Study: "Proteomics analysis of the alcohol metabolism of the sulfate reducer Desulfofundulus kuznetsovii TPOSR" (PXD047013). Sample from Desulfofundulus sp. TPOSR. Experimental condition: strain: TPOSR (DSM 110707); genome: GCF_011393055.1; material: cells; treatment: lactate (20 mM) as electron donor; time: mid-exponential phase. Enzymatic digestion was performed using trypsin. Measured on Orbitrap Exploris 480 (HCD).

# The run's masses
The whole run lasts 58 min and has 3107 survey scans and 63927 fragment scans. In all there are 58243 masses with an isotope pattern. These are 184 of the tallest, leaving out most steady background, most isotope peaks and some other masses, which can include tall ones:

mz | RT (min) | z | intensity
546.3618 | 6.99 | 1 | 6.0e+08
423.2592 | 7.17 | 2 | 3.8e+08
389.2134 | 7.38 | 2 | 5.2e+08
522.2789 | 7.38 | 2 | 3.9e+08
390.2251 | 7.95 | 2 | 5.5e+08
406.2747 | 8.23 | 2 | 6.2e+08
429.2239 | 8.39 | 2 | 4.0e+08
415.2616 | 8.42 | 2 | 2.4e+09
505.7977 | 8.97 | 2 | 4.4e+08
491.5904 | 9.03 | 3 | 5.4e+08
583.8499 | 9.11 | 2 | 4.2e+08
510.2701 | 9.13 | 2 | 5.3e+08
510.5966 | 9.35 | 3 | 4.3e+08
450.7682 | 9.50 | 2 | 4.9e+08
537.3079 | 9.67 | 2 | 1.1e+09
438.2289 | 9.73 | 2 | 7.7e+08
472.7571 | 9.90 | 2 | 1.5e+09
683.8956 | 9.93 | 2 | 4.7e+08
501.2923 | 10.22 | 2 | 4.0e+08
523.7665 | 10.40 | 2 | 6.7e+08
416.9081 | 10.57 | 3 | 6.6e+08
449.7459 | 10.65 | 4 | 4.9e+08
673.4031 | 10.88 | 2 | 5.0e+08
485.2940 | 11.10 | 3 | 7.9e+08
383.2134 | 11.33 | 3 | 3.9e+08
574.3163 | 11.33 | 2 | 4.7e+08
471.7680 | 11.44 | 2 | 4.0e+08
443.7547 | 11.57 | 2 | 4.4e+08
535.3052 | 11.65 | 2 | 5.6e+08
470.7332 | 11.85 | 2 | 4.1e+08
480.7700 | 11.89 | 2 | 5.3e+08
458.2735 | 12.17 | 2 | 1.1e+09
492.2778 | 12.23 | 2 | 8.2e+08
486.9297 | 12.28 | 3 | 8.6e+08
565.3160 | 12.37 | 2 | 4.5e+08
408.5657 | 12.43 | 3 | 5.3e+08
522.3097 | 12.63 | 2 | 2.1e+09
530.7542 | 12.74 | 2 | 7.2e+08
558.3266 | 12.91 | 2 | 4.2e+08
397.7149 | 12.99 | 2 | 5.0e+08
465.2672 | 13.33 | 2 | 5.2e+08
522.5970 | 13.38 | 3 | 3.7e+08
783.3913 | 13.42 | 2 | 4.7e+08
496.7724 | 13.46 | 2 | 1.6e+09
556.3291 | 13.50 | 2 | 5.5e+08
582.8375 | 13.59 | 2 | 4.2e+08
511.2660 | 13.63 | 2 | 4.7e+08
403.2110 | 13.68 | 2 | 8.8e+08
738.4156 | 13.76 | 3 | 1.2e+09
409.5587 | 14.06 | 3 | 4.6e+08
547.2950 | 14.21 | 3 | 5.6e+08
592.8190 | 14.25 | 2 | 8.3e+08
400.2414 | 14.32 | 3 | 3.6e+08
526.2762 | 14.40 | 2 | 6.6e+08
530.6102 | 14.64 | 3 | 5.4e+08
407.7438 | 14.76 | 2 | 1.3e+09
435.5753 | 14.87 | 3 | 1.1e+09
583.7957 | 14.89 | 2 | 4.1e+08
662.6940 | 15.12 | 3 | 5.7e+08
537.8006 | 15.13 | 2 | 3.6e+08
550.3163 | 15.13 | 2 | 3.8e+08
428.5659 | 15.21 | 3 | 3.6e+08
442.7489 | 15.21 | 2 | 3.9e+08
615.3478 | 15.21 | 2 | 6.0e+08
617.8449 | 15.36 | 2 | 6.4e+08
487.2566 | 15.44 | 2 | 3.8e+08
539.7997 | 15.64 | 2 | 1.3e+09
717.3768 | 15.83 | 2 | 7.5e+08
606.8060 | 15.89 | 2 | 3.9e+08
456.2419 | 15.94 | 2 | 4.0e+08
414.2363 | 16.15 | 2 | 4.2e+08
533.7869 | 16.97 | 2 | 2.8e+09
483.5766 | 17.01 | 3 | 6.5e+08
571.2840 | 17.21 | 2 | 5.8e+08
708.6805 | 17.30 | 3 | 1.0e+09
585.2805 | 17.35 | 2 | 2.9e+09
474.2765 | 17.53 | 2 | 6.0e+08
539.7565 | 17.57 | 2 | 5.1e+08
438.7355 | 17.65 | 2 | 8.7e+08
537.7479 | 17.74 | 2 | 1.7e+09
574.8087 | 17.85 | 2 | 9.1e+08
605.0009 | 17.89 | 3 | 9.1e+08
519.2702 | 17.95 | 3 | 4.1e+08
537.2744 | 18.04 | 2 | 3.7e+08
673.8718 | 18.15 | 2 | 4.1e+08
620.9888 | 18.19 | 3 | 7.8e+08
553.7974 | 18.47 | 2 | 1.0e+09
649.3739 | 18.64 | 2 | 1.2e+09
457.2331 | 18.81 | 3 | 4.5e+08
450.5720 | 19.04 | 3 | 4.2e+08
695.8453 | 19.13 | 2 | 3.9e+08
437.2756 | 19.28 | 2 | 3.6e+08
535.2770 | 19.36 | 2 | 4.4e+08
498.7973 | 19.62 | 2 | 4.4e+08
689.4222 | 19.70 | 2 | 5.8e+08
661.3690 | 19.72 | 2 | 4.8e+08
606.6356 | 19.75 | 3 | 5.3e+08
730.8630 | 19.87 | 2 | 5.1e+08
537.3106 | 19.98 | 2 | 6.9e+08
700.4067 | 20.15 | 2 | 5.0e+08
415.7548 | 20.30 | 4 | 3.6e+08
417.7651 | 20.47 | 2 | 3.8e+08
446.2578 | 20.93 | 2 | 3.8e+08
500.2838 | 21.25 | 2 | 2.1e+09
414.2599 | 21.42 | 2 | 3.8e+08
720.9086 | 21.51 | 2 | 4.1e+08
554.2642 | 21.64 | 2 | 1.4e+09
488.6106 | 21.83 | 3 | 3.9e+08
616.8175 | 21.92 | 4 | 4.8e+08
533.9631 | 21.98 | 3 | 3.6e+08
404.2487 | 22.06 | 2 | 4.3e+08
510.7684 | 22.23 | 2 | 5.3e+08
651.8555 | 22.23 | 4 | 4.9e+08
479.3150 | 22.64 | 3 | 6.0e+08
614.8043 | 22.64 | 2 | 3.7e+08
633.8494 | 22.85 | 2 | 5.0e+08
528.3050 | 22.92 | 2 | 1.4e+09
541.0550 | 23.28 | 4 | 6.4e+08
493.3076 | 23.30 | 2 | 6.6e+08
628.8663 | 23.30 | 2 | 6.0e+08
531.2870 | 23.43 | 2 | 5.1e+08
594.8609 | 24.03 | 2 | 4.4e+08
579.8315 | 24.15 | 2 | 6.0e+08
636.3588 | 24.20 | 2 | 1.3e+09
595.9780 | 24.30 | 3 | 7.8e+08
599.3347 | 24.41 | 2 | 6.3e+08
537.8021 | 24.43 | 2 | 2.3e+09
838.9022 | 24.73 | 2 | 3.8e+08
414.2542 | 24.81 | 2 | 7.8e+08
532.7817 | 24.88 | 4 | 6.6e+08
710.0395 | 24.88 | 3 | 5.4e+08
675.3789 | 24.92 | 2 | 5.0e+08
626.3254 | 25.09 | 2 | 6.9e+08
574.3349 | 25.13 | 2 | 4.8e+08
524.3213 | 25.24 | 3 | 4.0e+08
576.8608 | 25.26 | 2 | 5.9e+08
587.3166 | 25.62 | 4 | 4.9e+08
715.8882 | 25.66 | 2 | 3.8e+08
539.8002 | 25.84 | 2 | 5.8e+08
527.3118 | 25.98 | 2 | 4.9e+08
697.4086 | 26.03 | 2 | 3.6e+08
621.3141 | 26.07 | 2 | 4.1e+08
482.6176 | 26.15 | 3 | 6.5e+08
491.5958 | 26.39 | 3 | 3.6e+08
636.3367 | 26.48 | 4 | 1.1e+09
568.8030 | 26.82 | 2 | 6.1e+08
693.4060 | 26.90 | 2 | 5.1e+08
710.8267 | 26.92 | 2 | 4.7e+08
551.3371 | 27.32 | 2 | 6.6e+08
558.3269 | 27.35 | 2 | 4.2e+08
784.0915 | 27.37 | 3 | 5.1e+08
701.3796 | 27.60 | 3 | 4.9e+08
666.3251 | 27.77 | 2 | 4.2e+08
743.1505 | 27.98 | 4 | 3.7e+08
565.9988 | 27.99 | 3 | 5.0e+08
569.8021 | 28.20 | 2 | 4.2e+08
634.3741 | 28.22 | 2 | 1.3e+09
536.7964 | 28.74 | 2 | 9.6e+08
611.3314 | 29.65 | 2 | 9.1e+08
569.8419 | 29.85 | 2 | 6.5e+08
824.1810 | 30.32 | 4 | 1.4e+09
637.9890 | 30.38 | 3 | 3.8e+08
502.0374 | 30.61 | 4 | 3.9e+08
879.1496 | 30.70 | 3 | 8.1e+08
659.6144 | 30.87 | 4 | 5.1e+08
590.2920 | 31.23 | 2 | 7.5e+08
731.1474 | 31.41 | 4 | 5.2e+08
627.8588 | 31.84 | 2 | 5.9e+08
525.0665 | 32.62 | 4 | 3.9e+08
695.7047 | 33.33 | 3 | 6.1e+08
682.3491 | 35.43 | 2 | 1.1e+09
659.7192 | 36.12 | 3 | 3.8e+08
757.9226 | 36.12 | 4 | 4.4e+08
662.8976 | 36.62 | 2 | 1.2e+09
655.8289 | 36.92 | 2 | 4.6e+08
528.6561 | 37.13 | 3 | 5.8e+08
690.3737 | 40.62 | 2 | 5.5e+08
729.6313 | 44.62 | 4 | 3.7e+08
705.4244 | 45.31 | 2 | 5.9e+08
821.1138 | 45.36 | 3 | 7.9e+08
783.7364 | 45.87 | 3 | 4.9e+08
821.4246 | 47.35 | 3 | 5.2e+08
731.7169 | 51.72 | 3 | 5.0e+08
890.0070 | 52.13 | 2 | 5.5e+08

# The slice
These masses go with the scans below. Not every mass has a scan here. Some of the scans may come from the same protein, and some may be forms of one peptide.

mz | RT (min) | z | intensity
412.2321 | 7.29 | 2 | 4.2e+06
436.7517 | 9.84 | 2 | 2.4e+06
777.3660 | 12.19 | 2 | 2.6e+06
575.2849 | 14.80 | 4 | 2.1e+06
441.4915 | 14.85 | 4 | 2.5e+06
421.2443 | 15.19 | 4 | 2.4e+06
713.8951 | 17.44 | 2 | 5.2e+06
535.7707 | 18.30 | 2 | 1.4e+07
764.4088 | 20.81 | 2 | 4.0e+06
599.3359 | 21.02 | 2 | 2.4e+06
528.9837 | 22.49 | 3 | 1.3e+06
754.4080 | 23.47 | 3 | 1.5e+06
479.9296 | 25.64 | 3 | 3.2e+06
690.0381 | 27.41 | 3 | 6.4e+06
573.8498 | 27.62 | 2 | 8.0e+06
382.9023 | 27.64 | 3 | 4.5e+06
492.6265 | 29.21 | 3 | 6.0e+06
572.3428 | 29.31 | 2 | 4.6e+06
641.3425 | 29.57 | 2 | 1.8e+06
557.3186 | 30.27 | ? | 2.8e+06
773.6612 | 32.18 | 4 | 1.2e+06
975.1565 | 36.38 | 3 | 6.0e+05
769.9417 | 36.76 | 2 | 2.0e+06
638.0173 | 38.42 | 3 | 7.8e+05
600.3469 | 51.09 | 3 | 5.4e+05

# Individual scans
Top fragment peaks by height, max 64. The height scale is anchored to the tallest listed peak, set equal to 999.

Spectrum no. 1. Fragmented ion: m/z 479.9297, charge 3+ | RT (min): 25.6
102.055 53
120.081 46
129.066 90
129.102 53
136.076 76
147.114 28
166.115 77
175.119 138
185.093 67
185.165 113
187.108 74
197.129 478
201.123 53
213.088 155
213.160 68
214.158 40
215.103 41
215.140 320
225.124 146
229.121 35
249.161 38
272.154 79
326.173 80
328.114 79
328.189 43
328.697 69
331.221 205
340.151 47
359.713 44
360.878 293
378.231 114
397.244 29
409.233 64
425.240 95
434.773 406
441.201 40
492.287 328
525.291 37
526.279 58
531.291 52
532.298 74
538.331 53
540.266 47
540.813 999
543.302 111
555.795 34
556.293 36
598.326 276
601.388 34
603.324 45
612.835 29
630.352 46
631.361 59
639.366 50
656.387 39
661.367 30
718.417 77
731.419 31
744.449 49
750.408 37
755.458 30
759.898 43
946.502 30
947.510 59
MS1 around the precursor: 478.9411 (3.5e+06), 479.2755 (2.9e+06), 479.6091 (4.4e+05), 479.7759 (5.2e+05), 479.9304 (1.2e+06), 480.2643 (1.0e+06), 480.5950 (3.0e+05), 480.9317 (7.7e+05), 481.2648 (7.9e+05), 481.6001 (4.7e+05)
Ion assignments: 175.119 (y1 +R), 331.221 (y2 +R), 166.115 (y2(2+)), 543.302 (y4 +PD), 272.154 (y4(2+)), 656.387 (y5 +I), 328.697 (y5(2+)), 755.458 (y6 +V), 378.231 (y6(2+)), 434.773 (y7(2+) +L), 492.287 (y8(2+) +D), 540.813 (y9(2+) +P), 360.878 (y9(3+)), 598.326 (y10(2+) +D), 525.291 (y4-H2O), 526.279 (y4-NH3), 639.366 (y5-NH3), 532.298 (y9-NH3(2+)), 225.124 (b2-H2O), 340.151 (b3-H2O), 102.055 (a1), 215.140 (a2), 185.093 (DP-CO internal), 185.165 (LV-CO internal), 201.123 (ID-CO internal), 213.088 (DP internal), 213.160 (LV internal), 229.121 (ID internal), 326.173 (IDP internal), 328.114 (DPD internal), 328.189 (DLV internal), 425.240 (PDLV internal), 441.201 (IDPD internal)
Peptide: EIDPDLVIPDRR
ID confidence: 0.99
From: UvrABC system protein A (uvrA, A0A1M6C3E3, Desulfofundulus thermosubterraneus)

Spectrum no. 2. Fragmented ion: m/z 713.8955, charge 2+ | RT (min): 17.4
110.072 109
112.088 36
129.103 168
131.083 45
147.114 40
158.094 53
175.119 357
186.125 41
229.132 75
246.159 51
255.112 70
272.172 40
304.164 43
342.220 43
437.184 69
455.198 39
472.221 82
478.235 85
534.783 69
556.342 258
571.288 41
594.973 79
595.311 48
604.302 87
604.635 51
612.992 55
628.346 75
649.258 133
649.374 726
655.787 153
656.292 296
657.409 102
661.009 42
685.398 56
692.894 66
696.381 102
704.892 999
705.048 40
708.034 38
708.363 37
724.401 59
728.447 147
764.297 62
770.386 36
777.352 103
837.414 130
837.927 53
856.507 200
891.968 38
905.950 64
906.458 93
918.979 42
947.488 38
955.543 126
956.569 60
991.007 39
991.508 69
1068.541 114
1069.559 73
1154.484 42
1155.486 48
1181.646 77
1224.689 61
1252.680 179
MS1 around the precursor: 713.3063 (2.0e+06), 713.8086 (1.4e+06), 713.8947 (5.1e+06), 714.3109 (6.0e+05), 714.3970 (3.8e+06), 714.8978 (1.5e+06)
Ion assignments: 175.119 (y1 +R), 246.159 (y2 +A), 657.409 (y6), 728.447 (y7 +A), 856.507 (y8 +Q), 556.342 (y10(2+) +RV), 649.374 (y12(2+) +GE), 472.221 (b4), 571.288 (b5 +V), 770.386 (b7 +QA), 478.235 (b9(2+) +GQ), 1068.541 (b10 +L), 534.783 (b10(2+)), 1181.646 (b11 +L), 1252.680 (b12 +A), 158.094 (y1-NH3), 229.132 (y2-NH3), 342.220 (y3-NH3), 455.198 (b4-NH3), 704.892 (precursor-H2O(2+)), 112.088 (Imm-R-NH3)
Peptide: EGERVQAGQLLAR
ID confidence: 0.99
From: Probable nicotinate-nucleotide pyrophosphorylase [carboxylating] (SAMN02745219_01076, A0A1M6E041, Desulfofundulus thermosubterraneus)

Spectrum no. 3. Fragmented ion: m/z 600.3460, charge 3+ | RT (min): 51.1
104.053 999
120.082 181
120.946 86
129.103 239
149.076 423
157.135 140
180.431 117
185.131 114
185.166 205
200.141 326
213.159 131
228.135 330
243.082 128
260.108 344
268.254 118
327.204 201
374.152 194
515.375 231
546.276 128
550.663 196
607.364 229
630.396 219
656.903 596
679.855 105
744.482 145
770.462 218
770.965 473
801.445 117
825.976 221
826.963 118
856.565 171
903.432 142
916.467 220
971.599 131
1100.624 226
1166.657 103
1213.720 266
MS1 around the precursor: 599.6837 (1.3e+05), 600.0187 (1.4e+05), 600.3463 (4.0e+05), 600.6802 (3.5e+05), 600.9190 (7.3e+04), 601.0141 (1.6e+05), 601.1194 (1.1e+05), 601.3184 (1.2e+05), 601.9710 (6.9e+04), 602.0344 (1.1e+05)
Ion assignments: 515.375 (y4), 630.396 (y5 +D), 856.565 (y7 +LI), 971.599 (y8 +D), 1100.624 (y9 +E), 1213.720 (y10 +L), 607.364 (y10(2+)), 656.903 (y11(2+) +V), 770.462 (y13(2+) +NI), 260.108 (b2 +MQ), 374.152 (b3 +N), 826.963 (b14(2+)), 129.103 (y1-H2O), 825.976 (y14-NH3(2+)), 243.082 (b2-NH3), 185.166 (IV-CO internal), 200.141 (NI-CO internal), 213.159 (IV internal), 228.135 (NI internal), 327.204 (NIV internal), 104.053 (Imm-M)
Peptide: MQNIVLEDLIDRVLK
ID confidence: 0.99
From: Probable nicotinate-nucleotide pyrophosphorylase [carboxylating] (SAMN02745219_01076, A0A1M6E041, Desulfofundulus thermosubterraneus)

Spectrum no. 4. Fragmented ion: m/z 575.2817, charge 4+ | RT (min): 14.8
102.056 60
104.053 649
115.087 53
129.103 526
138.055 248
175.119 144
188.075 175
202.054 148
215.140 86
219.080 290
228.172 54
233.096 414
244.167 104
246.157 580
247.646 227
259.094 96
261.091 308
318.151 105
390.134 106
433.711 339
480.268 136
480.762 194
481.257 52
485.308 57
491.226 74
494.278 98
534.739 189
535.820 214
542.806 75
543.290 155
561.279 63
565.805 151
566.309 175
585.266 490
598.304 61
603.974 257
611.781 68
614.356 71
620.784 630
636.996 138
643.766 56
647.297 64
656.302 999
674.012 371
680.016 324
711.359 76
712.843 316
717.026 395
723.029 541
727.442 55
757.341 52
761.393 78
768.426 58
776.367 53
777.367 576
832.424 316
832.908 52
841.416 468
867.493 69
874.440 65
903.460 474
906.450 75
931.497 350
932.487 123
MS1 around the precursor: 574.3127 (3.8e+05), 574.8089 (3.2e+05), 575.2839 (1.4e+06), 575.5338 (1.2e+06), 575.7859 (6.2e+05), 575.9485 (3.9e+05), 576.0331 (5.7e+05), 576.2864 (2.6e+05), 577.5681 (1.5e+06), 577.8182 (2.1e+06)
Ion assignments: 175.119 (y1 +R), 247.646 (y3(2+) +YR), 433.711 (y6(2+) +EQD), 491.226 (y7(2+) +D), 534.739 (y8(2+) +S), 585.266 (y9(2+) +T), 620.784 (y10(2+) +A), 656.302 (y11(2+) +A), 712.843 (y12(2+) +I), 777.367 (y13(2+) +E), 841.416 (y14(2+) +K), 561.279 (y14(3+)), 603.974 (y15(3+) +K), 636.996 (y16(3+) +V), 680.016 (y17(3+) +E), 723.029 (y18(3+) +E), 261.091 (b2 +ME), 390.134 (b3 +E), 874.440 (b7), 611.781 (y10-H2O(2+)), 647.297 (y11-H2O(2+)), 832.908 (y14-NH3(2+)), 233.096 (a2), 228.172 (VK internal), 259.094 (EE internal), 485.308 (EVKK internal), 102.056 (Imm-E), 104.053 (Imm-M)
Peptide: MEEVKKEIAATSDEQDYRR
ID confidence: 0.99
From: DUF1640 domain-containing protein (GFC01_01410, A0A6N7IMW1, Desulfofundulus thermobenzoicus)

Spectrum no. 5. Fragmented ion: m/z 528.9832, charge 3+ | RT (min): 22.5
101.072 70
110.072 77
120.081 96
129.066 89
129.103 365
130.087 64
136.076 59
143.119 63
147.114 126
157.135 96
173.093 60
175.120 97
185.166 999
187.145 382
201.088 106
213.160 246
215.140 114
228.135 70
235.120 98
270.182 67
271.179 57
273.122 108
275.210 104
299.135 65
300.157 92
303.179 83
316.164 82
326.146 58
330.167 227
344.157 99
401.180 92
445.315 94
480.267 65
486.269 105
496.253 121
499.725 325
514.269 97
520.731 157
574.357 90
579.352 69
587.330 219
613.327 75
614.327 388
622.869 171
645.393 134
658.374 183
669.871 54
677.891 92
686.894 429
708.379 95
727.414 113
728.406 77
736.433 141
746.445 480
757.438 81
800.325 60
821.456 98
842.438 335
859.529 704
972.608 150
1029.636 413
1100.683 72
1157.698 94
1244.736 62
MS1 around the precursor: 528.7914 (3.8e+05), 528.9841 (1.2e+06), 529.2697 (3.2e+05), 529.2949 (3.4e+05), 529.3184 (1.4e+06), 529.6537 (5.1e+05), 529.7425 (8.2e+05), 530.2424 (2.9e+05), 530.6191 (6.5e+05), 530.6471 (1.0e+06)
Ion assignments: 147.114 (y1 +K), 275.210 (y2 +K), 445.315 (y4 +GI), 574.357 (y5 +E), 645.393 (y6 +A), 746.445 (y7 +T), 859.529 (y8 +I), 972.608 (y9 +I), 1029.636 (y10 +G), 1100.683 (y11 +A), 1157.698 (y12 +G), 579.352 (y12(2+)), 1244.736 (y13 +S), 622.869 (y13(2+)), 686.894 (y15(2+) +GA), 736.433 (y16(2+) +V), 213.160 (b2 +LV), 270.182 (b3 +G), 613.327 (b8), 129.103 (y1-H2O), 130.087 (y1-NH3), 677.891 (y15-H2O(2+)), 727.414 (y16-H2O(2+)), 185.166 (a2), 101.072 (GA-CO internal), 129.066 (GA internal), 173.093 (TA internal), 187.145 (IT-CO internal), 201.088 (AE internal), 215.140 (IT internal), 228.135 (VGA internal), 273.122 (GASG internal), 300.157 (EGI internal)
Peptide: LVGASGAGIITAEGIKK
ID confidence: 0.99
From: Histidine kinase (GFC01_16370, A0A6N7IV81, Desulfofundulus thermobenzoicus)

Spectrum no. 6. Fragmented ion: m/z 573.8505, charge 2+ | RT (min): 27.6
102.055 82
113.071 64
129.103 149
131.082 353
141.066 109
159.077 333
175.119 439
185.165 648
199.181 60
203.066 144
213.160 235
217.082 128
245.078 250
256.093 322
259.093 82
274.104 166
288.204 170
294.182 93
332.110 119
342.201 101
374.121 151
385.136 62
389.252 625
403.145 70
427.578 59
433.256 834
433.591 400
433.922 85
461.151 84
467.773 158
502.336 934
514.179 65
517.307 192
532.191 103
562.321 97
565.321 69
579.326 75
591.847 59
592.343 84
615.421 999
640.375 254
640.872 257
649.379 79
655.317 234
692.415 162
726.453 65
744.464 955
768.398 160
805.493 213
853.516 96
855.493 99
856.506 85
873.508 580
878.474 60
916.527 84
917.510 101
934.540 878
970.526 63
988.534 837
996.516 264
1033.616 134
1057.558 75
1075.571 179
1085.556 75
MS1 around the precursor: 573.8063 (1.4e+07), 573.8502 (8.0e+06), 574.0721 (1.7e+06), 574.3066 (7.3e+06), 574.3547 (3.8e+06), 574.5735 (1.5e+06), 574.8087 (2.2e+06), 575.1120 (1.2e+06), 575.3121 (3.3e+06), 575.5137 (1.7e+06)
Ion assignments: 294.182 (y2 +FK), 579.326 (y4 +RE), 692.415 (y5 +I), 805.493 (y6 +L), 934.540 (y7 +E), 467.773 (y7(2+)), 1033.616 (y8 +V), 517.307 (y8(2+)), 213.160 (b2 +LV), 342.201 (b3 +E), 853.516 (b7), 129.103 (y1-H2O), 916.527 (y7-H2O), 917.510 (y7-NH3), 185.165 (a2), 102.055 (Imm-E)
Peptide: LVELIREFK
ID confidence: 0.99
From: Probable nicotinate-nucleotide pyrophosphorylase [carboxylating] (SAMN02745219_01076, A0A1M6E041, Desulfofundulus thermosubterraneus)

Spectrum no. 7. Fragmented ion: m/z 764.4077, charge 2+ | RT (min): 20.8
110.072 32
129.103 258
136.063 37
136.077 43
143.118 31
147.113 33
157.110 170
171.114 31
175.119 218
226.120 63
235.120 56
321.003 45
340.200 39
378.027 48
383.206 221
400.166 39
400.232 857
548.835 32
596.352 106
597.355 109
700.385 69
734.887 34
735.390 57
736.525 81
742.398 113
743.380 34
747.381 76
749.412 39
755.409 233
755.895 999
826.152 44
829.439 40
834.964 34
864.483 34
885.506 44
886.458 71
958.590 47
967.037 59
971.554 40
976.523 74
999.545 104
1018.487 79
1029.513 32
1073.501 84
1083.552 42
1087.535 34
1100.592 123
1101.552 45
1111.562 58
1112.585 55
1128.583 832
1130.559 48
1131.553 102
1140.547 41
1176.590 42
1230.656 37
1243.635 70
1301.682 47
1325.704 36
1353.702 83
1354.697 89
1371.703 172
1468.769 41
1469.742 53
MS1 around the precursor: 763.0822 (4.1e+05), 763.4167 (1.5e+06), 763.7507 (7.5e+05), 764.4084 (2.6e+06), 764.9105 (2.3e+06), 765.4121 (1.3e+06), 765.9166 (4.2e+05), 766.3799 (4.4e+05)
Ion assignments: no ion series assigned
Peptide: unidentified

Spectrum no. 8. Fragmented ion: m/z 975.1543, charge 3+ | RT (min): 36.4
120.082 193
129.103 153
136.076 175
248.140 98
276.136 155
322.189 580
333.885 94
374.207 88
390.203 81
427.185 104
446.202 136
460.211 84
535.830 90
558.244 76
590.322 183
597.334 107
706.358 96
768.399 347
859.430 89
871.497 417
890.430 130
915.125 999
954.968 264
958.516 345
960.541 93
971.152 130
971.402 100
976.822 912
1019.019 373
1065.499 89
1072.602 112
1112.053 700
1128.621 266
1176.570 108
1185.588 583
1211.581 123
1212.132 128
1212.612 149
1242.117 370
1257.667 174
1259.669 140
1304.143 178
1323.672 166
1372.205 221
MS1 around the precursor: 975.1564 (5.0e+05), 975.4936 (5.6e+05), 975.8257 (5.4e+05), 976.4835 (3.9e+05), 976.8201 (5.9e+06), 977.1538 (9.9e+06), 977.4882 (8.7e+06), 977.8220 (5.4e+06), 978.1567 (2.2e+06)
Ion assignments: 390.203 (y3 +DQK), 590.322 (y5 +SI), 871.497 (y8 +PAI), 958.516 (y9 +S), 1128.621 (y11 +GL), 1257.667 (y12 +E), 276.136 (b2 +QF), 129.103 (y1-H2O), 248.140 (a2), 427.185 (PDVD internal), 120.082 (Imm-F), 136.076 (Imm-Y)
Peptide: QFLGQM(+15.99)DKPDVDYIEGLSPAISIDQK
ID confidence: 0.90
From: UvrABC system protein A (uvrA, A0A1M6C3E3, Desulfofundulus thermosubterraneus)

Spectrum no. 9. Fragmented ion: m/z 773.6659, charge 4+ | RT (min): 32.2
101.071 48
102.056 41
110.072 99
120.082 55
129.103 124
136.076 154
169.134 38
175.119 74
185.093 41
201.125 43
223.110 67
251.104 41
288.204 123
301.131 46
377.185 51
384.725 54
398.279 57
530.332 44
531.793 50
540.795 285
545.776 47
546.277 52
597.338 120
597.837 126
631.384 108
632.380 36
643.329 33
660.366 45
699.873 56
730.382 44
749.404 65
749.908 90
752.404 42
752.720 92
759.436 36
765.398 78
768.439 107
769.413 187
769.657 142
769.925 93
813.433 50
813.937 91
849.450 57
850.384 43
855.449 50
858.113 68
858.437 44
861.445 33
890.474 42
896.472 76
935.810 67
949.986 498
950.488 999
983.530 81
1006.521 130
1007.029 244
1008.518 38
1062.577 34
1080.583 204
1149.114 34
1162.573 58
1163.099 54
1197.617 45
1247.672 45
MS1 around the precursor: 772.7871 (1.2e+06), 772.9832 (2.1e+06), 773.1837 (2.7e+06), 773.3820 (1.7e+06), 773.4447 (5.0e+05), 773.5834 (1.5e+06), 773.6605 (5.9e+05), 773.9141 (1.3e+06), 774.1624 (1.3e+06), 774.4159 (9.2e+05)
Ion assignments: 175.119 (y1 +R), 288.204 (y2 +L), 530.332 (y4 +LE), 631.384 (y5 +T), 768.439 (y6 +H), 384.725 (y6(2+)), 983.530 (y8 +SQ), 1080.583 (y9 +P), 540.795 (y9(2+)), 597.338 (y10(2+) +I), 643.329 (b10(2+)), 699.873 (b11(2+) +L), 749.404 (b12(2+) +V), 813.433 (b13(2+) +Q), 949.986 (b16(2+) +ASD), 1006.521 (b17(2+) +I), 1062.577 (y9-H2O), 531.793 (y9-H2O(2+)), 769.413 (precursor-NH3(4+)), 101.071 (Imm-Q), 102.056 (Imm-E), 110.072 (Imm-H), 597.837 (y10(2+) isotope), 749.908 (b12(2+) isotope), 769.657 (precursor-NH3(4+) isotope), 813.937 (b13(2+) isotope), 950.488 (b16(2+) isotope), 1007.029 (b17(2+) isotope)
Peptide: IMNRDWDRVVLVQASDIPSQHTLELR
ID confidence: 0.90
From: SCP-2 sterol transfer family protein (SAMN02745219_02476, A0A1M6J0N6, Desulfofundulus thermosubterraneus)

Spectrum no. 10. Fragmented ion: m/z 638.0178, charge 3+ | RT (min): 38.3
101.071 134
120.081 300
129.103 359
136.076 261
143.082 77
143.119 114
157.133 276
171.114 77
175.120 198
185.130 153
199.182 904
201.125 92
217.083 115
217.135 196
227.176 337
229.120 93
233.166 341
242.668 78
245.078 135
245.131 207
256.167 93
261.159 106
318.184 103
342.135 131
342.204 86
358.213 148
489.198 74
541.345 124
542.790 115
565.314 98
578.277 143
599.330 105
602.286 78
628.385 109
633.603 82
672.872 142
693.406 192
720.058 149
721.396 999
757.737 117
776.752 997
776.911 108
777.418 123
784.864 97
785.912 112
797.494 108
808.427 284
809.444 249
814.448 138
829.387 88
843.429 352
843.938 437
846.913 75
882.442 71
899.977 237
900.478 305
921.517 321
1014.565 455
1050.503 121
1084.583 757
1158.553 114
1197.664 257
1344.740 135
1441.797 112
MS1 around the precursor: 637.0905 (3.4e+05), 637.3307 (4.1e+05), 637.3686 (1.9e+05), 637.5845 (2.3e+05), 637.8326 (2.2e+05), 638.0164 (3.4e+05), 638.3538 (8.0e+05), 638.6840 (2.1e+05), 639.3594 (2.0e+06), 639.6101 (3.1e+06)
Ion assignments: no ion series assigned
Peptide: unknown

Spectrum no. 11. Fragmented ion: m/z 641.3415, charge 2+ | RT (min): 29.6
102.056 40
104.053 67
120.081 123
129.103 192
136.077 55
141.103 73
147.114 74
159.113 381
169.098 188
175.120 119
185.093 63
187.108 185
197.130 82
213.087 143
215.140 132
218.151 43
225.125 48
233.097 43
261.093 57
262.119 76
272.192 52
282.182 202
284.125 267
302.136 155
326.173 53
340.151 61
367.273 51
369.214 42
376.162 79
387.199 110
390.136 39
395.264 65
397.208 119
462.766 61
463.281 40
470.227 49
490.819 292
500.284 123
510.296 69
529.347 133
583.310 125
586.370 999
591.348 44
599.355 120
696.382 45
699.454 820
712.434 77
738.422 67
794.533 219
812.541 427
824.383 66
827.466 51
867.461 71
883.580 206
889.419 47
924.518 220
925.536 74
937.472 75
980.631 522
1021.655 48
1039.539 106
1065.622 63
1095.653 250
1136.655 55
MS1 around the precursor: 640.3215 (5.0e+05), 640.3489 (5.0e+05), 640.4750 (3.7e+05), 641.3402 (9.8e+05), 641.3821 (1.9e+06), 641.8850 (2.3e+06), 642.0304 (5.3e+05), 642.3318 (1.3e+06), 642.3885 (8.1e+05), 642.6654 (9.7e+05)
Relative to scan 1, this peptide measures about 156.10 Da lighter. The peaks in common include that scan's y1. Shifted by that mass, divided by the ion's charge: that scan's y4 to 387.199 (y3 here), y5 to 500.284 (y4 here), y6 to 599.355 (y5 here), y9(2+) to 462.766 (y8(2+) here).
Ion assignments: 175.120 (y1 +R), 387.199 (y3 +PD), 500.284 (y4 +I), 599.355 (y5 +V), 712.434 (y6 +L), 827.466 (y7 +D), 924.518 (y8 +P), 462.766 (y8(2+)), 1039.539 (y9 +D), 225.125 (b2-H2O), 340.151 (b3-H2O), 102.056 (a1), 215.140 (a2)
Peptide: EIDPDLVIPDR
ID confidence: 0.90
From: UvrABC system protein A (uvrA, A0A1M6C3E3, Desulfofundulus thermosubterraneus)
Probable second peptide in the scan: MEEIKKAILEFASASKK/3 at m/z 641.70, with 147.114 (y1), 261.093 (b2), 390.136 (b3), 591.348 (y6), 738.422 (y7), 867.461 (y8)

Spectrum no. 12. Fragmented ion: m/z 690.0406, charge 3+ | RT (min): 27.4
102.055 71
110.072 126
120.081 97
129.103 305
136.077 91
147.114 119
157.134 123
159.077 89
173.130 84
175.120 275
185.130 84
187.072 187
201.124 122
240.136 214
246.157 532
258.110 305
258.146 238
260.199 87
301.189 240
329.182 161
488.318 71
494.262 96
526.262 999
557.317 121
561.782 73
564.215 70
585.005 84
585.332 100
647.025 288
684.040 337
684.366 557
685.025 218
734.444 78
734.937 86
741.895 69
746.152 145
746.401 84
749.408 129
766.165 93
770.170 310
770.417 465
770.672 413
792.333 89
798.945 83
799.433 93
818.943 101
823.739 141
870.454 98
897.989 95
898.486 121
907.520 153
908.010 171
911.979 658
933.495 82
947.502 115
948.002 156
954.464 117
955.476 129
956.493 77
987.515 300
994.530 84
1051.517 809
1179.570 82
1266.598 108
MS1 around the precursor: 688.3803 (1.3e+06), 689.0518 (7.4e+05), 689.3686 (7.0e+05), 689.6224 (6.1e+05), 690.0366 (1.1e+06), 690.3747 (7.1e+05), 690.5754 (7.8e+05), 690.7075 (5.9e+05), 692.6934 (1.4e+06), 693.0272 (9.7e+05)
Ion assignments: 175.120 (y1 +R), 246.157 (y2 +A), 557.317 (y10(2+)), 749.408 (y14(2+)), 798.945 (y15(2+) +V), 585.005 (y16(3+) +R), 647.025 (y18(3+) +GE), 187.072 (b2 +EG), 955.476 (b9), 818.943 (b15(2+)), 911.979 (b17(2+) +GE), 947.502 (b18(2+) +A), 870.454 (y8-NH3), 1051.517 (b10-NH3), 526.262 (b10-NH3(2+)), 102.055 (a1), 159.077 (a2), 684.040 (precursor-H2O(3+)), 684.366 (precursor-NH3(3+)), 157.134 (LA-CO internal), 185.130 (LA internal), 258.110 (GEA internal), 948.002 (b18(2+) isotope)
Peptide: EGERVQAGQLLARVEGEAR
ID confidence: 0.90
From: Probable nicotinate-nucleotide pyrophosphorylase [carboxylating] (SAMN02745219_01076, A0A1M6E041, Desulfofundulus thermosubterraneus)

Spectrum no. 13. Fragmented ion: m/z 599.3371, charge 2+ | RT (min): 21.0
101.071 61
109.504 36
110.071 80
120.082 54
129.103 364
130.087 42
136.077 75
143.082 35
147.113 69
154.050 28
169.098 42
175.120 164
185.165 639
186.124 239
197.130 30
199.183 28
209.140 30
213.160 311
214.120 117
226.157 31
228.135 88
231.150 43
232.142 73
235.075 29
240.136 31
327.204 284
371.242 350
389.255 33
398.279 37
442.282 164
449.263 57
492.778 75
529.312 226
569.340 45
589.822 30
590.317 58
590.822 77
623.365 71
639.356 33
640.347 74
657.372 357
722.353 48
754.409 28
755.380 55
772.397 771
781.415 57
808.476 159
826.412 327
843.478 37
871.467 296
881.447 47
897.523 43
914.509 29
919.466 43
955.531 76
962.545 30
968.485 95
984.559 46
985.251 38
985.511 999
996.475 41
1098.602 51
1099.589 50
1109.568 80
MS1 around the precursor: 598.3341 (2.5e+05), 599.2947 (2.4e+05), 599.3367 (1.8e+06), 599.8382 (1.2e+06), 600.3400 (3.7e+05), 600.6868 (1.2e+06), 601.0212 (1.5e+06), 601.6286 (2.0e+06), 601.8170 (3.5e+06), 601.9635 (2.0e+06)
Ion assignments: 175.120 (y1 +R), 232.142 (y2 +G), 442.282 (y4 +PI), 529.312 (y5 +S), 657.372 (y6 +Q), 772.397 (y7 +D), 871.467 (y8 +V), 985.511 (y9 +N), 1098.602 (y10 +I), 213.160 (b2 +VI), 327.204 (b3 +N), 639.356 (y6-H2O), 640.347 (y6-NH3), 968.485 (y9-NH3), 185.165 (a2), 590.822 (precursor-NH3(2+)), 186.124 (NV-CO internal), 214.120 (NV internal), 228.135 (IN internal), 101.071 (Imm-Q)
Peptide: VINVDQSPIGR
ID confidence: 0.99
From: UvrABC system protein A (uvrA, A0A1M6C3E3, Desulfofundulus thermosubterraneus)

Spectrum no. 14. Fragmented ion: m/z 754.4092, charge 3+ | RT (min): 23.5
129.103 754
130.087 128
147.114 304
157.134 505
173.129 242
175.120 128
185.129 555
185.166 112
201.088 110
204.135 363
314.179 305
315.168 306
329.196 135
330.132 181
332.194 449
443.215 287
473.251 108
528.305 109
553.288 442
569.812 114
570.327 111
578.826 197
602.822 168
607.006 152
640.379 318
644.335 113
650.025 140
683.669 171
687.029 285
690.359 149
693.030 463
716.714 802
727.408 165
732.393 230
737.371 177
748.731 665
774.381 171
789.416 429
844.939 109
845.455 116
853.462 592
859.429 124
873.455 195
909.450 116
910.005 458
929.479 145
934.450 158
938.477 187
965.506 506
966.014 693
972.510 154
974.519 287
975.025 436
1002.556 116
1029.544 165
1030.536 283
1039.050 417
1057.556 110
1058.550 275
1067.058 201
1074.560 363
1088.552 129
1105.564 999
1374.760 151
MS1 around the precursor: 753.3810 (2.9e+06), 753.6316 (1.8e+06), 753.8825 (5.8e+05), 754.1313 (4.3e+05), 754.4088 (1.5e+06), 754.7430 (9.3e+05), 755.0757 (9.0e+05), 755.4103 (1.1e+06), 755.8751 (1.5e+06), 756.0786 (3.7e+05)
Ion assignments: 147.114 (y1 +K), 204.135 (y2 +G), 332.194 (y3 +Q), 845.455 (y7), 1105.564 (y9 +PY), 553.288 (y9(2+)), 602.822 (y10(2+) +V), 732.393 (y12(2+) +MK), 789.416 (y13(2+) +N), 853.462 (y14(2+) +K), 910.005 (y15(2+) +L), 974.519 (y16(2+) +E), 1039.050 (y17(2+) +E), 693.030 (y17(3+)), 1074.560 (y18(2+) +A), 716.714 (y18(3+)), 185.129 (b2 +IA), 443.215 (b4 +EE), 929.479 (b8), 578.826 (b10(2+) +KV), 965.506 (b16(2+)), 1029.544 (b17(2+) +Q), 129.103 (y1-H2O), 130.087 (y1-NH3), 315.168 (y3-NH3), 1088.552 (y9-NH3), 844.939 (y14-NH3(2+)), 966.014 (y16-NH3(2+)), 1030.536 (y17-NH3(2+)), 569.812 (b10-H2O(2+)), 157.134 (a2), 748.731 (precursor-NH3(3+)), 201.088 (AE internal), 330.132 (AEE internal), 774.381 (PYRLED internal), 975.025 (y16(2+) isotope)
Peptide: IAEELKNMKVPYRLEDQGK
ID confidence: 0.99
From: Flagellar M-ring protein (fliF, A0A6N7IN60, Desulfofundulus thermobenzoicus)

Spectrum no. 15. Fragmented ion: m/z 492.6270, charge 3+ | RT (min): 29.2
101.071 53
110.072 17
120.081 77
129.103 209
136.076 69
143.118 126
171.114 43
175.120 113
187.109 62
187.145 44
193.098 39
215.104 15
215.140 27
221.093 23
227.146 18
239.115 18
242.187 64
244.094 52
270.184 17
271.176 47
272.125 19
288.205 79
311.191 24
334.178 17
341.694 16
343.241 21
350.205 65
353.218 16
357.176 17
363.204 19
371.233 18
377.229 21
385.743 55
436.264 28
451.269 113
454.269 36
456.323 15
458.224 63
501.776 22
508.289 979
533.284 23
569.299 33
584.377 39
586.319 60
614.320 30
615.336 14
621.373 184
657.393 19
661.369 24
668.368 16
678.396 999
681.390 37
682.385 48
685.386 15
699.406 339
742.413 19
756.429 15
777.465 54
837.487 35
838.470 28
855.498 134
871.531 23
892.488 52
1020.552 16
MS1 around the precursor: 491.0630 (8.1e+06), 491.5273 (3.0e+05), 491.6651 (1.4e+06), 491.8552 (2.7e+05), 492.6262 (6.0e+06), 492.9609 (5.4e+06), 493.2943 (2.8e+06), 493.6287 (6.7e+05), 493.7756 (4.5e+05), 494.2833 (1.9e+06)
Ion assignments: 175.120 (y1 +R), 288.205 (y2 +I), 451.269 (y3 +Y), 508.289 (y4 +G), 621.373 (y5 +L), 311.191 (y5(2+)), 678.396 (y6 +G), 777.465 (y7 +V), 892.488 (y8 +D), 1020.552 (y9 +Q), 242.187 (b2 +LK), 456.323 (b4 +TL), 584.377 (b5 +Q), 699.406 (b6 +D), 350.205 (b6(2+)), 855.498 (b8 +VG), 271.176 (y2-NH3), 661.369 (y6-NH3), 501.776 (y9-H2O(2+)), 681.390 (b6-H2O), 682.385 (b6-NH3), 341.694 (b6-NH3(2+)), 837.487 (b8-H2O), 838.470 (b8-NH3), 586.319 (b11-NH3(2+)), 143.118 (GL-CO internal), 171.114 (GL internal), 187.109 (DV-CO internal), 187.145 (TL-CO internal), 193.098 (GY-CO internal), 215.104 (DV internal), 215.140 (TL internal), 221.093 (GY internal), 244.094 (QD internal), 270.184 (VGL internal), 272.125 (DVG internal), 334.178 (LGY internal), 357.176 (LQD internal), 458.224 (TLQD internal), 101.071 (Imm-Q), 136.076 (Imm-Y)
Peptide: LKTLQDVGLGYIR
ID confidence: 0.98
From: UvrABC system protein A (uvrA, A0A1M6C3E3, Desulfofundulus thermosubterraneus)

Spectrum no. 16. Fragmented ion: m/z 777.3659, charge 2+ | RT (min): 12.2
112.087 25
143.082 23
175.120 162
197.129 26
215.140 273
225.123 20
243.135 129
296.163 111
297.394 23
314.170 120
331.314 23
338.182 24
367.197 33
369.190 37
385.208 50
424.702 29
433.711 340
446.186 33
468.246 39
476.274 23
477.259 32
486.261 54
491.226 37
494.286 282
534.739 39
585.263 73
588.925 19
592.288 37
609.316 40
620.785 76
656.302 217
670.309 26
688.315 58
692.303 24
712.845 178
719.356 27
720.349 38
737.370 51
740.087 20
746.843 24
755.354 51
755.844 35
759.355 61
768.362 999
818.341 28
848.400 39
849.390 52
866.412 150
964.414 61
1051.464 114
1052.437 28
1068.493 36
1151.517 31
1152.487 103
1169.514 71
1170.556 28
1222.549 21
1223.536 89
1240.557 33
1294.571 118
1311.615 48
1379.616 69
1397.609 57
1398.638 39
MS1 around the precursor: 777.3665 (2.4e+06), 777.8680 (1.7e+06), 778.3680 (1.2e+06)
Compared with scan 4, this peptide measures about 744.38 Da lighter. Shared peaks include that scan's y1, y6(2+), y7(2+), y8(2+), y9(2+), y10(2+), y11(2+) and y12(2+).
Ion assignments: 175.120 (y1 +R), 494.286 (y3 +YR), 609.316 (y4 +D), 737.370 (y5 +Q), 866.412 (y6 +E), 433.711 (y6(2+)), 491.226 (y7(2+) +D), 534.739 (y8(2+) +S), 1169.514 (y9 +T), 585.263 (y9(2+)), 1240.557 (y10 +A), 620.785 (y10(2+)), 1311.615 (y11 +A), 656.302 (y11(2+)), 712.845 (y12(2+) +I), 243.135 (b2 +EI), 314.170 (b3 +A), 385.208 (b4 +A), 486.261 (b5 +T), 688.315 (b7 +SD), 1379.616 (b12), 476.274 (y3-H2O), 477.259 (y3-NH3), 592.288 (y4-NH3), 719.356 (y5-H2O), 720.349 (y5-NH3), 848.400 (y6-H2O), 849.390 (y6-NH3), 424.702 (y6-H2O(2+)), 964.414 (y7-NH3), 1051.464 (y8-NH3), 1151.517 (y9-H2O), 1152.487 (y9-NH3), 1222.549 (y10-H2O), 1223.536 (y10-NH3), 1294.571 (y11-NH3), 225.123 (b2-H2O), 296.163 (b3-H2O), 367.197 (b4-H2O), 468.246 (b5-H2O), 670.309 (b7-H2O), 215.140 (a2), 768.362 (precursor-H2O(2+)), 143.082 (AA internal), 112.087 (Imm-R-NH3)
Peptide: EIAATSDEQDYRR
ID confidence: 0.99
From: DUF1640 domain-containing protein (GFC01_01410, A0A6N7IMW1, Desulfofundulus thermobenzoicus)

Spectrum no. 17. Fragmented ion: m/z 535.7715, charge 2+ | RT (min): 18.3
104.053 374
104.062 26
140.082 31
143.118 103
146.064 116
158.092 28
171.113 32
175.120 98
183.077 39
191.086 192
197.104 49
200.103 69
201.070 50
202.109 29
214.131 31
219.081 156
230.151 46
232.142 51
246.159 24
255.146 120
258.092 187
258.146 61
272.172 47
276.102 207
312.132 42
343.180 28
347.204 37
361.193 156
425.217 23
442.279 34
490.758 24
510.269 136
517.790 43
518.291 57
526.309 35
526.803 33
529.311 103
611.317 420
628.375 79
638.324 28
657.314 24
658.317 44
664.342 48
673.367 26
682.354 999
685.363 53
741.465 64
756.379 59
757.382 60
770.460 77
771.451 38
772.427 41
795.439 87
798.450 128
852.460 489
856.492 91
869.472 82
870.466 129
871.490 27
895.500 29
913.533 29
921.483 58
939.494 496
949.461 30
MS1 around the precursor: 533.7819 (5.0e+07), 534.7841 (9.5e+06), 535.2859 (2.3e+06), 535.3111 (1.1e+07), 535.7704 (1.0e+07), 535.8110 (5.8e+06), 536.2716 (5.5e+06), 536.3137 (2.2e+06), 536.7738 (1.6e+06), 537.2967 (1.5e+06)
Ion assignments: 175.120 (y1 +R), 246.159 (y2 +A), 347.204 (y3 +T), 510.269 (y4 +Y), 611.317 (y5 +T), 682.354 (y6 +A), 795.439 (y7 +I), 852.460 (y8 +G), 939.494 (y9 +S), 219.081 (b2 +MS), 276.102 (b3 +G), 158.092 (y1-NH3), 664.342 (y6-H2O), 921.483 (y9-H2O), 201.070 (b2-H2O), 258.092 (b3-H2O), 191.086 (a2), 143.118 (GI-CO internal), 171.113 (GI internal), 258.146 (SGI internal), 104.053 (Imm-M)
Peptide: MSGIATYTAR
ID confidence: 0.99
From: Probable nicotinate-nucleotide pyrophosphorylase [carboxylating] (SAMN02745219_01076, A0A1M6E041, Desulfofundulus thermosubterraneus)
Probable second peptide in the scan: GRDLVSGLPR/2 at m/z 535.31, with 214.131 (b2), 272.172 (y2), 442.279 (y4), 529.311 (y5), 685.363 (b7), 741.465 (y7), 798.450 (b8), 856.492 (y8), 895.500 (b9)

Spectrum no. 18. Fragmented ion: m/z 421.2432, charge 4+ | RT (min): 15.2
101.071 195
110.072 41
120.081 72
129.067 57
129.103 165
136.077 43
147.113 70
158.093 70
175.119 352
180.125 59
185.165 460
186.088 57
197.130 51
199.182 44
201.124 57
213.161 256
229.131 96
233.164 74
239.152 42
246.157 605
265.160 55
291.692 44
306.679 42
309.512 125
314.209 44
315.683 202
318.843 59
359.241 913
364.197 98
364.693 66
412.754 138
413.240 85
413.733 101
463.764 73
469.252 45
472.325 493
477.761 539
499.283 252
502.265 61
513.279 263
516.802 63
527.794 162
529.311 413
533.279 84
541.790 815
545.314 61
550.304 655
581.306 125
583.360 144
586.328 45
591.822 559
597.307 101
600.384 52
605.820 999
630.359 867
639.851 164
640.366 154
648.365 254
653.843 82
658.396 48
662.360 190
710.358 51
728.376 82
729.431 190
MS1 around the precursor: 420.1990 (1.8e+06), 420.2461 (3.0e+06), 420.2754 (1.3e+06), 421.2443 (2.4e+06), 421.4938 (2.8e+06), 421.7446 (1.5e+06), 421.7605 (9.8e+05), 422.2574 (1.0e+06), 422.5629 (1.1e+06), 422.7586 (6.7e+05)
Against scan 2, this peptide measures about 255.17 Da heavier. Shared peaks include scan 2's y1 and y2. Moved by the same mass, divided by the ion's charge: that scan's b9(2+) to 605.820 (b11(2+) here), b10(2+) to 662.360 (b12(2+) here).
Ion assignments: 175.119 (y1 +R), 246.157 (y2 +A), 359.241 (y3 +L), 180.125 (y3(2+)), 472.325 (y4 +L), 600.384 (y5 +Q), 364.197 (b6(2+)), 413.733 (b7(2+) +V), 477.761 (b8(2+) +Q), 318.843 (b8(3+)), 513.279 (b9(2+) +A), 541.790 (b10(2+) +G), 605.820 (b11(2+) +Q), 662.360 (b12(2+) +L), 158.093 (y1-NH3), 229.131 (y2-NH3), 583.360 (y5-NH3), 239.152 (b2-NH3), 120.081 (b2-NH3(2+)), 710.358 (b6-NH3), 469.252 (b8-NH3(2+)), 533.279 (b10-NH3(2+)), 597.307 (b11-NH3(2+)), 653.843 (b12-NH3(2+)), 129.067 (AG internal), 186.088 (GQ internal), 101.071 (Imm-Q)
Peptide: VREGERVQAGQLLAR
ID confidence: 0.99
From: Probable nicotinate-nucleotide pyrophosphorylase [carboxylating] (SAMN02745219_01076, A0A1M6E041, Desulfofundulus thermosubterraneus)

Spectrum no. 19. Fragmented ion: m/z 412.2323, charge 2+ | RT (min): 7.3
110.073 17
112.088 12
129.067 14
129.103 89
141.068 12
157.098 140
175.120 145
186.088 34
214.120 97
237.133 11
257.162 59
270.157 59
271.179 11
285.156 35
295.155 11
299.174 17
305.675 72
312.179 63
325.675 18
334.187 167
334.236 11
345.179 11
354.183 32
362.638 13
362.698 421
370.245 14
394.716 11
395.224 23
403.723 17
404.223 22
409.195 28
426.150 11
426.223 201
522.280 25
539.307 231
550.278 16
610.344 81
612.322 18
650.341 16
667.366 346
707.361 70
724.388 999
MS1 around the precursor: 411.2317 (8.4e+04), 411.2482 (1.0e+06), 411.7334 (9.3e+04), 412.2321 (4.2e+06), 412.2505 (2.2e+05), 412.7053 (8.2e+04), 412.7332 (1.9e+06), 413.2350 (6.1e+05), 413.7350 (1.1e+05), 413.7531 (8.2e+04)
Ion assignments: 175.120 (y1 +R), 312.179 (y2 +H), 426.223 (y3 +N), 539.307 (y4 +L), 270.157 (y4(2+)), 610.344 (y5 +A), 305.675 (y5(2+)), 667.366 (y6 +G), 334.187 (y6(2+)), 724.388 (y7 +G), 362.698 (y7(2+)), 157.098 (b2 +VG), 214.120 (b3 +G), 285.156 (b4 +A), 295.155 (y2-NH3), 409.195 (y3-NH3), 522.280 (y4-NH3), 650.341 (y6-NH3), 325.675 (y6-NH3(2+)), 707.361 (y7-NH3), 354.183 (y7-NH3(2+)), 129.103 (a2), 257.162 (a4), 403.723 (precursor-NH3(2+)), 129.067 (GA internal), 186.088 (GGA internal), 299.174 (ALN internal), 110.073 (Imm-H), 112.088 (Imm-R-NH3)
Peptide: VGGALNHR
ID confidence: 0.99
From: Probable nicotinate-nucleotide pyrophosphorylase [carboxylating] (SAMN02745219_01076, A0A1M6E041, Desulfofundulus thermosubterraneus)

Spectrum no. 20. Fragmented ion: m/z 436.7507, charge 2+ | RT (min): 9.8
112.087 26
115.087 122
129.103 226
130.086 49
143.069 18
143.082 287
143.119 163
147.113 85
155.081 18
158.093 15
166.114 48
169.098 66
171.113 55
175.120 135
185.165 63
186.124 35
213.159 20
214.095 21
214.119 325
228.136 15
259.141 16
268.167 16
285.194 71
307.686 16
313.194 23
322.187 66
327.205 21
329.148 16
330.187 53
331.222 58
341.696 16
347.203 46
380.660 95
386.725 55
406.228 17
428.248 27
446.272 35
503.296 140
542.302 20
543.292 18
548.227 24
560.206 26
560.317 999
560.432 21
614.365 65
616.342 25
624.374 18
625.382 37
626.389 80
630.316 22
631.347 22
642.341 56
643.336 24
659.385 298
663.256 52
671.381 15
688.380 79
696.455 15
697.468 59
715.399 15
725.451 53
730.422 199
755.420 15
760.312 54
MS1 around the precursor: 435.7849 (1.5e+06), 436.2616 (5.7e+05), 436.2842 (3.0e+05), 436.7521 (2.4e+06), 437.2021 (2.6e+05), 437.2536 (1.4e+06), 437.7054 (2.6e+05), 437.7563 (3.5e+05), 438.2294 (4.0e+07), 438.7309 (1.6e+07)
Ion assignments: 175.120 (y1 +R), 347.203 (y3 +AT), 446.272 (y4 +V), 503.296 (y5 +G), 560.317 (y6 +G), 659.385 (y7 +V), 730.422 (y8 +A), 143.082 (b2 +AA), 214.119 (b3 +A), 158.093 (y1-NH3), 259.141 (y2-NH3), 542.302 (y6-H2O), 543.292 (y6-NH3), 115.087 (a2), 186.124 (a3), 143.119 (AV-CO internal), 171.113 (AV internal), 228.136 (AVG internal), 112.087 (Imm-R-NH3)
Peptide: AAAVGGVATR
ID confidence: 0.90
From: Nicotinate-nucleotide pyrophosphorylase (GFC01_10170, A0A6N7IRS5, Desulfofundulus thermobenzoicus)

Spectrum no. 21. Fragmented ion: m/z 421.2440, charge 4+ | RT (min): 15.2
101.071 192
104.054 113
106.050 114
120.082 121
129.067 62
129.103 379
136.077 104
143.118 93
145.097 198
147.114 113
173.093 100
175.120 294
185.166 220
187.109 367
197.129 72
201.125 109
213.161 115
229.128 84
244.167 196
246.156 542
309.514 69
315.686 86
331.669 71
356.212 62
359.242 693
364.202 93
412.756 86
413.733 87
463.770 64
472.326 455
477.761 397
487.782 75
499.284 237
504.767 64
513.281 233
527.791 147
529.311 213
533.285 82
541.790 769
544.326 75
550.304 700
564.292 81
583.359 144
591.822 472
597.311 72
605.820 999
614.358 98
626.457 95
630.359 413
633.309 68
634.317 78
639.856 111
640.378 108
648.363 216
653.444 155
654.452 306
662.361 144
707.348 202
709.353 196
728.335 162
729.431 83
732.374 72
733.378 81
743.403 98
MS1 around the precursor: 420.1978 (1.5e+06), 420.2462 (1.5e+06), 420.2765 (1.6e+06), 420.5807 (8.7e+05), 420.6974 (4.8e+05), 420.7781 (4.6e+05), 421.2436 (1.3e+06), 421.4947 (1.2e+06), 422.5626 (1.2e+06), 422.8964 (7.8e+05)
The same precursor as scan 18 and at about the same time. Recurring here: scan 18's b9(2+), b10(2+), b11(2+), b12(2+), y1, y2, y3 and y4.
Ion assignments: 175.120 (y1 +R), 246.156 (y2 +A), 359.242 (y3 +L), 472.326 (y4 +L), 413.733 (b7(2+)), 477.761 (b8(2+) +Q), 513.281 (b9(2+) +A), 541.790 (b10(2+) +G), 605.820 (b11(2+) +Q), 662.361 (b12(2+) +L), 229.128 (y2-NH3), 583.359 (y5-NH3), 640.378 (y6-NH3), 356.212 (y7-NH3(2+)), 504.767 (b9-NH3(2+)), 597.311 (b11-NH3(2+)), 129.067 (AG internal), 101.071 (Imm-Q)
Peptide: VREGERVQAGQLLAR
ID confidence: 0.99
From: Probable nicotinate-nucleotide pyrophosphorylase [carboxylating] (SAMN02745219_01076, A0A1M6E041, Desulfofundulus thermosubterraneus)

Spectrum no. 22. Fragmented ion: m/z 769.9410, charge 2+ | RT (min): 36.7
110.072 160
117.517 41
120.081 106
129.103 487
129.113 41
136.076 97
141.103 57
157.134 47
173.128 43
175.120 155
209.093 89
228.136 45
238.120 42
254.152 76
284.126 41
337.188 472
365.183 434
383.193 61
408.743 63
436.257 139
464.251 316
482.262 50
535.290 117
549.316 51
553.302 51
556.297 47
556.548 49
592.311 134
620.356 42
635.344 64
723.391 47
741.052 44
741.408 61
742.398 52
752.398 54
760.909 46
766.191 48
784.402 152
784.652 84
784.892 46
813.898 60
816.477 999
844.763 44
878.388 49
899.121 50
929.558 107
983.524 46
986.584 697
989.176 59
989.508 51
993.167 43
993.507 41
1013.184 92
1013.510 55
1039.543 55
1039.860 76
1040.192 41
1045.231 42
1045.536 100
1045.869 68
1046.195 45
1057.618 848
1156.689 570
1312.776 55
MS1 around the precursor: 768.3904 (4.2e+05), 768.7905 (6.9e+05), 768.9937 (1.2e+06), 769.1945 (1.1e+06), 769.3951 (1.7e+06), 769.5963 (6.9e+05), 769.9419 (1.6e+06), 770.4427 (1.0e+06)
Ion assignments: 175.120 (y1 +R), 549.316 (y5), 620.356 (y6 +A), 816.477 (y8 +PV), 408.743 (y8(2+)), 929.558 (y9 +L), 986.584 (y10 +G), 1057.618 (y11 +A), 1156.689 (y12 +V), 1312.776 (y14 +GV), 284.126 (b3 +EPG), 383.193 (b4 +V), 482.262 (b5 +V), 553.302 (b6 +A), 209.093 (b2-H2O), 365.183 (b4-H2O), 464.251 (b5-H2O), 535.290 (b6-H2O), 592.311 (b7-H2O), 228.136 (VAG internal), 254.152 (PGV internal), 120.081 (Imm-F), 129.113 (Imm-R)
Peptide: EPGVVAGLPVAGAVFR
ID confidence: 0.99
From: Probable nicotinate-nucleotide pyrophosphorylase [carboxylating] (SAMN02745219_01076, A0A1M6E041, Desulfofundulus thermosubterraneus)

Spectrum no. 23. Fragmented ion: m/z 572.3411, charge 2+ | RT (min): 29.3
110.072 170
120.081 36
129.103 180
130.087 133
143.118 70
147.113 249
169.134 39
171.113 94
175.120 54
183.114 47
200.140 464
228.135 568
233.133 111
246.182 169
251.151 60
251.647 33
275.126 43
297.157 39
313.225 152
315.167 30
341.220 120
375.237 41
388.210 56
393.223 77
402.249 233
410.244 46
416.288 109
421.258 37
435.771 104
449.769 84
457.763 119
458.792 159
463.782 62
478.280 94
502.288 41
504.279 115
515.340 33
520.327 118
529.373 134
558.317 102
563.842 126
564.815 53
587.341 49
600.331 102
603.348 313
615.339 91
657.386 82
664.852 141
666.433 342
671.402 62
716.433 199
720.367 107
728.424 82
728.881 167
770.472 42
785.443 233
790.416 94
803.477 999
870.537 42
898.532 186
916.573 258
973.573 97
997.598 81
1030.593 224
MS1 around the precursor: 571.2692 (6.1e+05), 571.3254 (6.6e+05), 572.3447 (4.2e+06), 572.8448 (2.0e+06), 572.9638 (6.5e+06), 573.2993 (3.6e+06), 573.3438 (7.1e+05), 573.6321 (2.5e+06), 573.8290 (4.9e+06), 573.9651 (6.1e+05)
Ion assignments: 175.120 (y1 +R), 375.237 (y3 +VT), 504.279 (y4 +E), 603.348 (y5 +V), 716.433 (y6 +I), 973.573 (y9 +GLS), 1030.593 (y10 +G), 171.113 (b2 +LG), 228.135 (b3 +G), 341.220 (b4 +L), 898.532 (y8-H2O), 449.769 (y8-H2O(2+)), 478.280 (y9-H2O(2+)), 410.244 (b5-H2O), 143.118 (a2), 200.140 (a3), 313.225 (a4), 315.167 (GGLS internal)
Peptide: LGGLSIVEVTR
ID confidence: 0.99
From: UvrABC system protein A (uvrA, A0A1M6C3E3, Desulfofundulus thermosubterraneus)

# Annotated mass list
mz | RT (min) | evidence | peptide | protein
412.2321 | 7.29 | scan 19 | VGGALNHR | Probable nicotinate-nucleotide pyrophosphorylase [carboxylating] (A0A1M6E041)
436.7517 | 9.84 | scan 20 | AAAVGGVATR | Nicotinate-nucleotide pyrophosphorylase (A0A6N7IRS5)
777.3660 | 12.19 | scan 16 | EIAATSDEQDYRR | DUF1640 domain-containing protein (A0A6N7IMW1)
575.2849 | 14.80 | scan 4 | MEEVKKEIAATSDEQDYRR | DUF1640 domain-containing protein (A0A6N7IMW1)
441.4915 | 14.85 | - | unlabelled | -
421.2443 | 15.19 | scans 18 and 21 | VREGERVQAGQLLAR | Probable nicotinate-nucleotide pyrophosphorylase [carboxylating] (A0A1M6E041)
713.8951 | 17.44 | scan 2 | EGERVQAGQLLAR | Probable nicotinate-nucleotide pyrophosphorylase [carboxylating] (A0A1M6E041)
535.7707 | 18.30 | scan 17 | MSGIATYTAR | Probable nicotinate-nucleotide pyrophosphorylase [carboxylating] (A0A1M6E041)
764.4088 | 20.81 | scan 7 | unlabelled | -
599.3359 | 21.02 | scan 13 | VINVDQSPIGR | uvrA
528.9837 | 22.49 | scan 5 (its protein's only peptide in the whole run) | LVGASGAGIITAEGIKK | Histidine kinase (A0A6N7IV81) (rests on one peptide)
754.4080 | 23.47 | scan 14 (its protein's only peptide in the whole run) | IAEELKNMKVPYRLEDQGK | fliF (rests on one peptide)
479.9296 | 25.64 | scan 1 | EIDPDLVIPDRR | uvrA
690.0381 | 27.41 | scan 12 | EGERVQAGQLLARVEGEAR | Probable nicotinate-nucleotide pyrophosphorylase [carboxylating] (A0A1M6E041)
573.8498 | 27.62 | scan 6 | LVELIREFK | Probable nicotinate-nucleotide pyrophosphorylase [carboxylating] (A0A1M6E041)
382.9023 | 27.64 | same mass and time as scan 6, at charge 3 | LVELIREFK | Probable nicotinate-nucleotide pyrophosphorylase [carboxylating] (A0A1M6E041)
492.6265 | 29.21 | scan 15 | LKTLQDVGLGYIR | uvrA
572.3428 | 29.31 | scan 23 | LGGLSIVEVTR | uvrA
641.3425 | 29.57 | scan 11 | EIDPDLVIPDR | uvrA
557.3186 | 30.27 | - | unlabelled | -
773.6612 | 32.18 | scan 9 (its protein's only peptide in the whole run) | IMNRDWDRVVLVQASDIPSQHTLELR | SCP-2 sterol transfer family protein (A0A1M6J0N6) (rests on one peptide)
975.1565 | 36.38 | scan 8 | QFLGQM(+15.99)DKPDVDYIEGLSPAISIDQK | uvrA
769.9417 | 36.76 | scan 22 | EPGVVAGLPVAGAVFR | Probable nicotinate-nucleotide pyrophosphorylase [carboxylating] (A0A1M6E041)
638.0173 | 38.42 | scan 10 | unlabelled | -
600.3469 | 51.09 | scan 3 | MQNIVLEDLIDRVLK | Probable nicotinate-nucleotide pyrophosphorylase [carboxylating] (A0A1M6E041)

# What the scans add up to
- Scans 1, 8, 11, 13, 15 and 23: 6 peptides of UvrABC system protein A (uvrA, A0A1M6C3E3, Desulfofundulus thermosubterraneus). These scans cover residues 64-89, 286-297, 420-430, 680-690 and 805-817 of its 965 residues.
- Scans 2, 3, 6, 12, 17, 18, 19, 21 and 22: 8 peptides of Probable nicotinate-nucleotide pyrophosphorylase [carboxylating] (SAMN02745219_01076, A0A1M6E041, Desulfofundulus thermosubterraneus). These scans cover residues 1-15, 43-58, 70-90, 106-124 and 147-154 of its 281 residues.
- Scans 4 and 16: 2 peptides of DUF1640 domain-containing protein (GFC01_01410, A0A6N7IMW1, Desulfofundulus thermobenzoicus). These scans cover residues 1-19 of its 162 residues.